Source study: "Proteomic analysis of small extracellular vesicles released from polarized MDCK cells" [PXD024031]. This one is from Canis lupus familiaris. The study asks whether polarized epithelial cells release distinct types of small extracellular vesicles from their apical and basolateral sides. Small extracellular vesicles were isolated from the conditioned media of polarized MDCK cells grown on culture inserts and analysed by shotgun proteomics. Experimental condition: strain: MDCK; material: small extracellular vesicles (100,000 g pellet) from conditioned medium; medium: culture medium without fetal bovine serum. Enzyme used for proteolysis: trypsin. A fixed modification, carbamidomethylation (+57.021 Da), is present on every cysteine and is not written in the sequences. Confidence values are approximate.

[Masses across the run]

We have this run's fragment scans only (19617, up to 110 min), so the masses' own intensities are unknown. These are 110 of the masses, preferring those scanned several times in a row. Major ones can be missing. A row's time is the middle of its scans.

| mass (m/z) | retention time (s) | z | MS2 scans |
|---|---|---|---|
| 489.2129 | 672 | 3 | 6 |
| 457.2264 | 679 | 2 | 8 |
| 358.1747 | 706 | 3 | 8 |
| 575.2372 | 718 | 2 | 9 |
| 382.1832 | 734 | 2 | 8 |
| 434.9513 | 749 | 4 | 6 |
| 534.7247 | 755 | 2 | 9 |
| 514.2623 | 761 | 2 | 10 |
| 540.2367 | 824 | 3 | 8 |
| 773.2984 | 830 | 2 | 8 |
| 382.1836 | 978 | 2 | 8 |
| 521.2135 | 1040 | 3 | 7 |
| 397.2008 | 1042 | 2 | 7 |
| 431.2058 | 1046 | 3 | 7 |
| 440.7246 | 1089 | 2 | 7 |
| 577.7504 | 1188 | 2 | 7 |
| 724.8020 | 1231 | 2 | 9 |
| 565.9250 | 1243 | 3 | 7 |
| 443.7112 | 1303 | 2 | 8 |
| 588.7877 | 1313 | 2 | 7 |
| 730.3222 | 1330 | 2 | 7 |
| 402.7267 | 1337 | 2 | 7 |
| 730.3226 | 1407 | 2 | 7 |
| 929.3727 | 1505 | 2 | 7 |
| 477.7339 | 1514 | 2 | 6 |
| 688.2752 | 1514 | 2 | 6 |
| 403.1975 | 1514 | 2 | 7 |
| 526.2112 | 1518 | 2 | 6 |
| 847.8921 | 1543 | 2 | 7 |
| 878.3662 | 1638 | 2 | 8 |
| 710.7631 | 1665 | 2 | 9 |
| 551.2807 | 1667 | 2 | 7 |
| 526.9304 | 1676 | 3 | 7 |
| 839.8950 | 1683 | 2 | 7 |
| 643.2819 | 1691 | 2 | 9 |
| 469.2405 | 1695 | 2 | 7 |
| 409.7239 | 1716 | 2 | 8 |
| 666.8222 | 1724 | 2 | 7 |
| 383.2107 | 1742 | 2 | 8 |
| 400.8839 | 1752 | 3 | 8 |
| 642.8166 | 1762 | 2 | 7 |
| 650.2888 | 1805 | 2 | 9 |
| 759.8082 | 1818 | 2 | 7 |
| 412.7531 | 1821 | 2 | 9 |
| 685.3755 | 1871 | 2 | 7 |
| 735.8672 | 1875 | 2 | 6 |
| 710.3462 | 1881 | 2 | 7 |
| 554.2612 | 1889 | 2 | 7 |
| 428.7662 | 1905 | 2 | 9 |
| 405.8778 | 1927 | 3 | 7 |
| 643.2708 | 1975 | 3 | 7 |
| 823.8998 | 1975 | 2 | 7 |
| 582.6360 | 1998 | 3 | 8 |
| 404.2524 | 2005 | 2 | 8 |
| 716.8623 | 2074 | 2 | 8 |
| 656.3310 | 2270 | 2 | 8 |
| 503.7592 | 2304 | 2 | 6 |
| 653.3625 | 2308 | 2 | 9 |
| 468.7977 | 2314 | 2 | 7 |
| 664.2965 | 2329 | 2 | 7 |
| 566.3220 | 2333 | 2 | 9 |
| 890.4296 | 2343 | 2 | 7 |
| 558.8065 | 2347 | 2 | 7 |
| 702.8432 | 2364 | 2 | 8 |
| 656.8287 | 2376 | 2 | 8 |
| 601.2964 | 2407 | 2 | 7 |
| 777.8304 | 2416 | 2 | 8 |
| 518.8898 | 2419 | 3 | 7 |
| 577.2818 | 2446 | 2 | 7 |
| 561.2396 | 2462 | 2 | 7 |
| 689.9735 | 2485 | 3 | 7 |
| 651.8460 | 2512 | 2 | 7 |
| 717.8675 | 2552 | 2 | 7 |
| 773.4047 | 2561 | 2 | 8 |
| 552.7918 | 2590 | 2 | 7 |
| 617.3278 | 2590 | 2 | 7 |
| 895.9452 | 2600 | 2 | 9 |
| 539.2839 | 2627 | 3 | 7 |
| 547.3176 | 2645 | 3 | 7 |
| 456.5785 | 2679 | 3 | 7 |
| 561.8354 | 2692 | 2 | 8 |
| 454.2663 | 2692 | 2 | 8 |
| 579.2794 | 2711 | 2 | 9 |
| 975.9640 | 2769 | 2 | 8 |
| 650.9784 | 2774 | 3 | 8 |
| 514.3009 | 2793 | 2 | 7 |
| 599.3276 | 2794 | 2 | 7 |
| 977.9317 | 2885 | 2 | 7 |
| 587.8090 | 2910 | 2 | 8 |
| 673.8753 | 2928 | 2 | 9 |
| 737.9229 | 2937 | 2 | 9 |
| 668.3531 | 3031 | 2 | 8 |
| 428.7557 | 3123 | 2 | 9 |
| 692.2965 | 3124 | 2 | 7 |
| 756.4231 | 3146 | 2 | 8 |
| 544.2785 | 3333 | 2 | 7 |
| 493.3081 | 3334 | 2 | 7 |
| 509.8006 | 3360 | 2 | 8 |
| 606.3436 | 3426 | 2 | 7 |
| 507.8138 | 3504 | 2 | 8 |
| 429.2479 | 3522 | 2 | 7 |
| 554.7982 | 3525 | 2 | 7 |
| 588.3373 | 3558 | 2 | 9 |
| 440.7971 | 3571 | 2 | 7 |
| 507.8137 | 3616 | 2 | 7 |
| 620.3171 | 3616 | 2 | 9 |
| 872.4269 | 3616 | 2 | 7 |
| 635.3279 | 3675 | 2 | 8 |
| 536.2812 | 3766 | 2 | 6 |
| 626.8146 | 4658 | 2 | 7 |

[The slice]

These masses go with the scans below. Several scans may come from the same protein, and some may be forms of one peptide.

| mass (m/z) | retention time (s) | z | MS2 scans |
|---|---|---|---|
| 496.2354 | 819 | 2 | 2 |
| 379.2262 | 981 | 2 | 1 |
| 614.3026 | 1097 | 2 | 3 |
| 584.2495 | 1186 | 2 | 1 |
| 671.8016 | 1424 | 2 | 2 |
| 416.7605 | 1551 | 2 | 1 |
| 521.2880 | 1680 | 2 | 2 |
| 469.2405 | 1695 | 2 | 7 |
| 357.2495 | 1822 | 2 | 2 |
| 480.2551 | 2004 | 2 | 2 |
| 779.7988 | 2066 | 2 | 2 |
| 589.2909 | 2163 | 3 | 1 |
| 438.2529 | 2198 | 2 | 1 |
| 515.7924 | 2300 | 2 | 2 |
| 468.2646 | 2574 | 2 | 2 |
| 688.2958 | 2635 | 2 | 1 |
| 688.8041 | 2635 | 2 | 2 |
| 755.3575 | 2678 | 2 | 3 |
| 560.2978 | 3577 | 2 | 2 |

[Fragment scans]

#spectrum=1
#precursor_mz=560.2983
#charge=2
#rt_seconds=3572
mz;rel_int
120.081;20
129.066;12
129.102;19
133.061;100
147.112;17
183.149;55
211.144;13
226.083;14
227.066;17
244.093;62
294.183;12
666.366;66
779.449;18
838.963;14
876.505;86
Peptide call: DQPIFLQMK
Estimated confidence: 99%
Annotated peaks: y1 = 147.112, y5 = 666.366, y6 = 779.449, y7 = 876.505, b2 = 244.093, y1-H2O = 129.102, b2-H2O = 226.083, b2-NH3 = 227.066, int(PI-CO) = 183.149, int(PI) = 211.144, imm. F = 120.081

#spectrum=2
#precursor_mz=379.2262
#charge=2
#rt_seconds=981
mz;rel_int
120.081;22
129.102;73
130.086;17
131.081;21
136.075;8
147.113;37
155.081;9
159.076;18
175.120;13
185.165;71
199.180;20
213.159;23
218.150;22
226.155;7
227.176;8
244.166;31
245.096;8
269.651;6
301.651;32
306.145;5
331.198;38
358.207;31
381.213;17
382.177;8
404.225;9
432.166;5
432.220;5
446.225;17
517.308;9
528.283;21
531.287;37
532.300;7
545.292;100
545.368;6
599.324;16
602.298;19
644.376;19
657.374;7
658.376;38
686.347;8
Peptide call: VLVDSPK
Estimated confidence: 99%
Annotated peaks: y1 = 147.113, y2 = 244.166, y3 = 331.198, y4 = 446.225, y5 = 545.292, y6 = 658.376, b2 = 213.159, y1-H2O = 129.102, y1-NH3 = 130.086, y2-H2O = 226.155, a2 = 185.165

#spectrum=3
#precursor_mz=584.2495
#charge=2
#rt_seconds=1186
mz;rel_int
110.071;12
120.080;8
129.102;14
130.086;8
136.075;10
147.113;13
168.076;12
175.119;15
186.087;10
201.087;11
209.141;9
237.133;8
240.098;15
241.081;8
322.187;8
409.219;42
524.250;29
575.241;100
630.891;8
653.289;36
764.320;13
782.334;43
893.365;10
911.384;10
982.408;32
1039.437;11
Peptide call: QGAEEEDSFR
Estimated confidence: 99%
Annotated peaks: y1 = 175.119, y2 = 322.187, y3 = 409.219, y4 = 524.250, y5 = 653.289, y6 = 782.334, y7 = 911.384, y8 = 982.408, y9 = 1039.437, b2 = 186.087, y6-H2O = 764.320, y7-H2O = 893.365, b2-H2O = 168.076, b3-NH3 = 240.098, prec-H2O^2+ = 575.241, int(AE) = 201.087, imm. F = 120.080

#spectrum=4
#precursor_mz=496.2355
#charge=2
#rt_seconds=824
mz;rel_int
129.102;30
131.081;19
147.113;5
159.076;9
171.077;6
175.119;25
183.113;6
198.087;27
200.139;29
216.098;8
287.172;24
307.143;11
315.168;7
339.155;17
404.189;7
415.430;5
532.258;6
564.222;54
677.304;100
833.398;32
Peptide call: ASGVLCNDR
Estimated confidence: 99%
Annotated peaks: y1 = 175.119, y3 = 404.189, y4 = 564.222, y5 = 677.304, y5^2+ = 339.155, y7 = 833.398, b2 = 159.076, b3 = 216.098, b4 = 315.168, b3-H2O = 198.087, a2 = 131.081, a4 = 287.172

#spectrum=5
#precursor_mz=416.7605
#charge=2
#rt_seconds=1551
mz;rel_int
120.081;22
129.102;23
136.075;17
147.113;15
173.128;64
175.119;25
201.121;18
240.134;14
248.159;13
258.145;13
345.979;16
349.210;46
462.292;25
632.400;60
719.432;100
Peptide call: LSGIITTK
Estimated confidence: 99%
Annotated peaks: y1 = 147.113, y2 = 248.159, y3 = 349.210, y4 = 462.292, y6 = 632.400, y7 = 719.432, b2 = 201.121, b3 = 258.145, y1-H2O = 129.102, b3-H2O = 240.134, a2 = 173.128

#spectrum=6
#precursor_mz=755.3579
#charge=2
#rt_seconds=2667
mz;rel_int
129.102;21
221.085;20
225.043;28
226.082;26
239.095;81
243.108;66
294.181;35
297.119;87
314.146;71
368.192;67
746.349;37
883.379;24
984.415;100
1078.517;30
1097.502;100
Peptide call: QNAVLTEETDDFK
Estimated confidence: 99%
Annotated peaks: y2 = 294.181, y7 = 883.379, y8 = 984.415, y9 = 1097.502, b2 = 243.108, b3 = 314.146, y1-H2O = 129.102, b2-NH3 = 226.082, b3-NH3 = 297.119, prec-H2O^2+ = 746.349

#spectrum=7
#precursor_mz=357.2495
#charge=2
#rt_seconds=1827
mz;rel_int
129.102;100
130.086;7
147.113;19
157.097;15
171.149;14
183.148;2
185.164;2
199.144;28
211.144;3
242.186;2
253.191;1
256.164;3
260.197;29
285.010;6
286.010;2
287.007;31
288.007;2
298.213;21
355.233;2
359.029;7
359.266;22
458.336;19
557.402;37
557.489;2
Peptide call: GVVVVLK
Estimated confidence: 99%
Annotated peaks: y1 = 147.113, y2 = 260.197, y3 = 359.266, y4 = 458.336, y5 = 557.402, b2 = 157.097, b3 = 256.164, b4 = 355.233, y1-NH3 = 130.086, y2-H2O = 242.186, a2 = 129.102, int(VV-CO) = 171.149, int(VV) = 199.144, int(VVV) = 298.213

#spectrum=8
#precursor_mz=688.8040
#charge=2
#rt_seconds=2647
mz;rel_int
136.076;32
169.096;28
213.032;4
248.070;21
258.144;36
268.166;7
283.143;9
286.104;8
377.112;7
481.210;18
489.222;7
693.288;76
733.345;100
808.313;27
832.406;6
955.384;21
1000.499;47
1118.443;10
Peptide call: SGIYFDPDCSSK at M+1
Estimated confidence: 90%
Annotated peaks: y4 = 481.210, y6 = 693.288, y7 = 808.313, y8 = 955.384, y9 = 1118.443, b3 = 258.144, int(CS) = 248.070, imm. Y = 136.076

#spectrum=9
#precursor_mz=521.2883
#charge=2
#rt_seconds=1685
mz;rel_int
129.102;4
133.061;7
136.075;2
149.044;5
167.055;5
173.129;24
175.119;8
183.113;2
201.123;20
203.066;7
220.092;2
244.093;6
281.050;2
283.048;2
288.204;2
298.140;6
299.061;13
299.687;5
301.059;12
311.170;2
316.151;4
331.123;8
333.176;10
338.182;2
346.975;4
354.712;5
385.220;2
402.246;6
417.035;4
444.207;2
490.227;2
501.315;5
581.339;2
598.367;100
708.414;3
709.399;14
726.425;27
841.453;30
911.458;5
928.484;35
Peptide call: ISDQPVNLR
Estimated confidence: 99%
Annotated peaks: y1 = 175.119, y2 = 288.204, y3 = 402.246, y4 = 501.315, y5 = 598.367, y5^2+ = 299.687, y6 = 726.425, y7 = 841.453, y8 = 928.484, b2 = 201.123, b3 = 316.151, b4 = 444.207, y3-NH3 = 385.220, y5-NH3 = 581.339, y6-NH3 = 709.399, y8-NH3 = 911.458, b2-H2O = 183.113, b3-H2O = 298.140, a2 = 173.129, int(SD) = 203.066, int(DQ) = 244.093, int(PVN) = 311.170, int(SDQ) = 331.123

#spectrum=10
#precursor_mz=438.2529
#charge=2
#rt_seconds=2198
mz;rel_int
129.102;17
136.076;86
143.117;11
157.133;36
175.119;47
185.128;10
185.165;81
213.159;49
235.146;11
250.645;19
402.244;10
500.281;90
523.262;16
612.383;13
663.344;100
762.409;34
Peptide call: IVYPLDR
Estimated confidence: 80%
Annotated peaks: y1 = 175.119, y4 = 500.281, y4^2+ = 250.645, y5 = 663.344, y6 = 762.409, b2 = 213.159, a2 = 185.165, imm. Y = 136.076

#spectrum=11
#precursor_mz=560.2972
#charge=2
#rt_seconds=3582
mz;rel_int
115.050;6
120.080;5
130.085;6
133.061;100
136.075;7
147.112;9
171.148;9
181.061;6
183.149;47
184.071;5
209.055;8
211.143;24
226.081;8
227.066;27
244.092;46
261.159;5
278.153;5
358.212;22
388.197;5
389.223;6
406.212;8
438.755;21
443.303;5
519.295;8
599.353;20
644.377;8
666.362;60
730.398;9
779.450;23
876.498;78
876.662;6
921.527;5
The same precursor as scan 1 and at about the same time. Shared peaks include that scan's b2, y1, y5, y6 and y7.
Peptide call: DQPIFLQMK
Estimated confidence: 99%
Annotated peaks: y1 = 147.112, y2 = 278.153, y3 = 406.212, y4 = 519.295, y5 = 666.362, y6 = 779.450, y7 = 876.498, y7^2+ = 438.755, b2 = 244.092, y1-NH3 = 130.085, y3-H2O = 388.197, b2-H2O = 226.081, b2-NH3 = 227.066, int(PI-CO) = 183.149, int(PI) = 211.143, int(IF) = 261.159, int(PIF) = 358.212, int(PIFLQ) = 599.353, int(PIFLQM) = 730.398, imm. F = 120.080

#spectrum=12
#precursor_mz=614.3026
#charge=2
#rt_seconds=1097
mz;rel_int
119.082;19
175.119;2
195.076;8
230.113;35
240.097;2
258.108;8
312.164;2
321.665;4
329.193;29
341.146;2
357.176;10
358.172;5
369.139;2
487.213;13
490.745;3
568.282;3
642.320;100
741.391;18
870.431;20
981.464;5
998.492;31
Peptide call: TQQEVPSEPGR
Estimated confidence: 99%
Annotated peaks: y1 = 175.119, y3 = 329.193, y6 = 642.320, y6^2+ = 321.665, y7 = 741.391, y8 = 870.431, y9 = 998.492, b2 = 230.113, b3 = 358.172, b4 = 487.213, y3-NH3 = 312.164, y9-NH3 = 981.464, y9-H2O^2+ = 490.745, b3-NH3 = 341.146, int(QE-H2O) = 240.097, int(QE) = 258.108, int(QEV) = 357.176

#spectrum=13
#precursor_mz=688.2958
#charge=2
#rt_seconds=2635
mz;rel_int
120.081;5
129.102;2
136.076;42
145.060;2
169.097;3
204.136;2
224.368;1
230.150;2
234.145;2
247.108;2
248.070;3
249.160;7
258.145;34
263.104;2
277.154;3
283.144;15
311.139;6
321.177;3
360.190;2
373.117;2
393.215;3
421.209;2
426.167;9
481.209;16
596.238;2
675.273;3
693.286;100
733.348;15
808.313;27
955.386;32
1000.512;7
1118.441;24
Peptide call: SGIYFDPDCSSK
Estimated confidence: 99%
Annotated peaks: y2 = 234.145, y3 = 321.177, y4 = 481.209, y5 = 596.238, y6 = 693.286, y7 = 808.313, y8 = 955.386, y9 = 1118.441, b2 = 145.060, b3 = 258.145, b4 = 421.209, y1-H2O = 129.102, y6-H2O = 675.273, a3 = 230.150, a4 = 393.215, int(CS) = 248.070, int(IY-CO) = 249.160, int(FD) = 263.104, int(IY) = 277.154, int(YF-CO) = 283.144, int(YF) = 311.139, int(PDC) = 373.117, int(YFD) = 426.167, imm. F = 120.081, imm. Y = 136.076

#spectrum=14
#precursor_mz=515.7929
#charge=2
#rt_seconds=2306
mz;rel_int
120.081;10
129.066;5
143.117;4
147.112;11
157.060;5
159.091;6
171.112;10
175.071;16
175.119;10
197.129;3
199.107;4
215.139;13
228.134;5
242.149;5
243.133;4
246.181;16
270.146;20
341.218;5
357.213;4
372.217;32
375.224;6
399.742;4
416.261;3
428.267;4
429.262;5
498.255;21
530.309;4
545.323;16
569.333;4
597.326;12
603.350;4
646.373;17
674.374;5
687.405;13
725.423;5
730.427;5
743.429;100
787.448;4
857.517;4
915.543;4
Peptide call: SSLPTGIEVK
Estimated confidence: 99%
Annotated peaks: y1 = 147.112, y2 = 246.181, y3 = 375.224, y5 = 545.323, y6 = 646.373, y7 = 743.429, y7^2+ = 372.217, b2 = 175.071, y3-H2O = 357.213, y7-H2O = 725.423, b2-H2O = 157.060, b3-H2O = 270.146, int(GI-CO) = 143.117, int(GI) = 171.112, int(PT) = 199.107, int(IE-CO) = 215.139, int(IE) = 243.133, int(PTGIE) = 498.255, int(PTGIEV) = 597.326

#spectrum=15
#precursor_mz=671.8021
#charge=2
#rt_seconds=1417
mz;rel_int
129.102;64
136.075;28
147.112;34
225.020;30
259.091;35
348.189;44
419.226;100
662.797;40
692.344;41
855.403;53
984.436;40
Peptide call: QTEEYCLASNK
Estimated confidence: 99%
Annotated peaks: y1 = 147.112, y3 = 348.189, y4 = 419.226, y6 = 692.344, y7 = 855.403, y8 = 984.436, y1-H2O = 129.102, prec-H2O^2+ = 662.797, int(EE) = 259.091, imm. Y = 136.075

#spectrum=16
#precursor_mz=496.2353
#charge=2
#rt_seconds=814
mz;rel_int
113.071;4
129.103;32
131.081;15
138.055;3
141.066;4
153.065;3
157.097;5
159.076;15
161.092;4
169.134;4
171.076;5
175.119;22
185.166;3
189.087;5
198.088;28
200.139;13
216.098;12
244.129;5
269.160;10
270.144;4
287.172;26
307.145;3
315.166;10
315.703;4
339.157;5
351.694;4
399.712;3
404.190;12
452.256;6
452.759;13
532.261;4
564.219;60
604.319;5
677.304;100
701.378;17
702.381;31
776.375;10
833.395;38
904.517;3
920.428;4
The same precursor as scan 4 and at about the same time. Shared peaks include scan 4's b3, b4, y1, y3, y4, y5, y5^2+ and y7.
Peptide call: ASGVLCNDR
Estimated confidence: 99%
Annotated peaks: y1 = 175.119, y3 = 404.190, y4 = 564.219, y5 = 677.304, y5^2+ = 339.157, y6 = 776.375, y7 = 833.395, y8 = 920.428, b2 = 159.076, b3 = 216.098, b4 = 315.166, b2-H2O = 141.066, b3-H2O = 198.088, a2 = 131.081, a4 = 287.172, int(GV-CO) = 129.103, int(GV) = 157.097, int(SGV) = 244.129

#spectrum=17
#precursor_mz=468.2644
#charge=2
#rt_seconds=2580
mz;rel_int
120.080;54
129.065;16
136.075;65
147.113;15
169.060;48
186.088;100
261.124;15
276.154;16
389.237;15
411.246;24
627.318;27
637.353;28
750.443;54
Peptide call: GQIFTLEK
Estimated confidence: 99%
Annotated peaks: y1 = 147.113, y2 = 276.154, y3 = 389.237, y5 = 637.353, y6 = 750.443, b2 = 186.088, b2-NH3 = 169.060, imm. F = 120.080

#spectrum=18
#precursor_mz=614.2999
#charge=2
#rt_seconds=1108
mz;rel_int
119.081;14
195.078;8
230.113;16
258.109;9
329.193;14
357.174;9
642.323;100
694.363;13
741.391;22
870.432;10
The same precursor as scan 12 and at about the same time. Recurring here: scan 12's b2, y3, y6, y7 and y8.
Peptide call: TQQEVPSEPGR
Estimated confidence: 99%
Annotated peaks: y3 = 329.193, y6 = 642.323, y7 = 741.391, y8 = 870.432, b2 = 230.113, int(QE) = 258.109

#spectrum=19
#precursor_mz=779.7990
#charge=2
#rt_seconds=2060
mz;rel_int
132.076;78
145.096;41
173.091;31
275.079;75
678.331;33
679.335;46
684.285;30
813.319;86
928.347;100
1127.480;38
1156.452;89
Peptide call: NCQDIDECSFDR
Estimated confidence: 90%
Annotated peaks: y5 = 684.285, y6 = 813.319, y7 = 928.347, y9 = 1156.452, b2 = 275.079

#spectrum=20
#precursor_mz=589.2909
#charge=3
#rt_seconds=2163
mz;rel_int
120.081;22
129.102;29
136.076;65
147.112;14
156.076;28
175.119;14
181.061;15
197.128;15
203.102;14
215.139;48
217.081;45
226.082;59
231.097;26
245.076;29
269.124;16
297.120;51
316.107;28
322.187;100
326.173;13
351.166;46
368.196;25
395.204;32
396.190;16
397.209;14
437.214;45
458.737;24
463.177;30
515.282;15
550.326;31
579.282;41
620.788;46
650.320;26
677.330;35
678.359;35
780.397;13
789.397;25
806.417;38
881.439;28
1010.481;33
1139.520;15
Peptide call: QNAVLTEETDDFKQK
Estimated confidence: 99%
Annotated peaks: y1 = 147.112, y4 = 550.326, y6 = 780.397, y7 = 881.439, y8 = 1010.481, y9 = 1139.520, y10^2+ = 620.788, y11^2+ = 677.330, y1-H2O = 129.102, b2-NH3 = 226.082, b3-NH3 = 297.120, b4-H2O = 395.204, b4-NH3 = 396.190, imm. F = 120.081

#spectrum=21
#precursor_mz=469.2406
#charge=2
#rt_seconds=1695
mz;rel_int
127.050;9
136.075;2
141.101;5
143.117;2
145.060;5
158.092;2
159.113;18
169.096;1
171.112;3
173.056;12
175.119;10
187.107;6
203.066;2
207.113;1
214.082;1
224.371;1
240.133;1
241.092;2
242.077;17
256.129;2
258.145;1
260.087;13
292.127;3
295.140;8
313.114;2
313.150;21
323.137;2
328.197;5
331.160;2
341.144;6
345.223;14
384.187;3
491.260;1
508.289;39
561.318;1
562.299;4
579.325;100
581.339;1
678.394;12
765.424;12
Peptide call: GDSVAYGLR
Estimated confidence: 99%
Annotated peaks: y1 = 175.119, y3 = 345.223, y4 = 508.289, y5 = 579.325, y6 = 678.394, y7 = 765.424, b2 = 173.056, b3 = 260.087, y1-NH3 = 158.092, y3-NH3 = 328.197, y4-NH3 = 491.260, y5-NH3 = 562.299, b3-H2O = 242.077, b4-H2O = 341.144, a2 = 145.060, int(VA-CO) = 143.117, int(SV-CO) = 159.113, int(SV-H2O) = 169.096, int(VA) = 171.112, int(SV) = 187.107, int(DS) = 203.066, int(SVA-H2O) = 240.133, int(SVA) = 258.145, int(AYG) = 292.127, imm. Y = 136.075

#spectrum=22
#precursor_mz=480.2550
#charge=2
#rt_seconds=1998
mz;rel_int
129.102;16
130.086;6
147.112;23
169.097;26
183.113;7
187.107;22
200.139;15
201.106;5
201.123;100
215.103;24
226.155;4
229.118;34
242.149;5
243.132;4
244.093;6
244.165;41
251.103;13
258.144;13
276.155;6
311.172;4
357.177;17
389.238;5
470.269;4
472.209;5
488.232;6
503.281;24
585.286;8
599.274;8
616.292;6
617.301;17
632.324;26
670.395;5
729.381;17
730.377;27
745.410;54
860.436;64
Peptide call: VDIENIEK
Estimated confidence: 99%
Annotated peaks: y1 = 147.112, y2 = 276.155, y3 = 389.238, y4 = 503.281, y5 = 632.324, y6 = 745.410, y7 = 860.436, b2 = 215.103, y1-H2O = 129.102, y1-NH3 = 130.086, y2-H2O = 258.144, a2 = 187.107, int(IEN) = 357.177

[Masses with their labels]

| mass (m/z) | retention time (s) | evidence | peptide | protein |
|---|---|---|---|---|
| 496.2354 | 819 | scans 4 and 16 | ASGVLCNDR | ITGB4 |
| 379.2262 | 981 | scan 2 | VLVDSPK | ITGB4 |
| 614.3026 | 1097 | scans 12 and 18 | TQQEVPSEPGR | ITGB4 |
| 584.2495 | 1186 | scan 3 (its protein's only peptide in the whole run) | QGAEEEDSFR | Poly [ADP-ribose] polymerase (A0A8C0TJJ2) (rests on one peptide) |
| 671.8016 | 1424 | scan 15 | QTEEYCLASNK | SPINT1 |
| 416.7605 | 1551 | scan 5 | LSGIITTK | FAT1 |
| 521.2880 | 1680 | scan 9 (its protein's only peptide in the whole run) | ISDQPVNLR | CXCL10 (rests on one peptide) |
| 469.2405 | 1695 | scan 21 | GDSVAYGLR | SPP1 |
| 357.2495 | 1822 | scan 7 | GVVVVLK | Large ribosomal subunit protein eL28 (A0A8C0QFX3) |
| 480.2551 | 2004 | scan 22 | VDIENIEK | SAE1 |
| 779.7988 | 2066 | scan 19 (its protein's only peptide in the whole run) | NCQDIDECSFDR | SCUBE3 (rests on one peptide) |
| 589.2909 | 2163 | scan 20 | QNAVLTEETDDFKQK | SPP1 |
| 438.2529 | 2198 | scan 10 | IVYPLDR (uncertain) | FAT1, if the peptide is right |
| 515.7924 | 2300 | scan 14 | SSLPTGIEVK | FAT1 |
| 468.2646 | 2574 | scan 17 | GQIFTLEK | FAT1 |
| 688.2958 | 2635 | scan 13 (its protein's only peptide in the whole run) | SGIYFDPDCSSK | CTSL (rests on one peptide) |
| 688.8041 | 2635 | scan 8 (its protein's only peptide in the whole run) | SGIYFDPDCSSK at M+1 | CTSL (rests on one peptide) |
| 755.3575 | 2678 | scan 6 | QNAVLTEETDDFK | SPP1 |
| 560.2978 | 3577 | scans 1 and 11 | DQPIFLQMK | ST3GAL4 |

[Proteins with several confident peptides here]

- Scans 2, 4, 12, 16 and 18: 3 peptides of Integrin beta (ITGB4, A0A8C0M6I2). These scans cover residues 547-555, 1216-1226 and 1274-1280 of its 1817 residues.
- Scans 5, 14 and 17: 3 peptides of FAT atypical cadherin 1 (FAT1, A0A8P0N9U4). These scans cover residues 718-727, 2569-2576 and 2674-2681 of its 4646 residues. Scan 10 may belong here too.
- Scans 6, 20 and 21: 3 peptides of Secreted phosphoprotein 1 (SPP1, A0A8C0PHC3). These scans cover residues 62-76 and 149-157 of its 303 residues.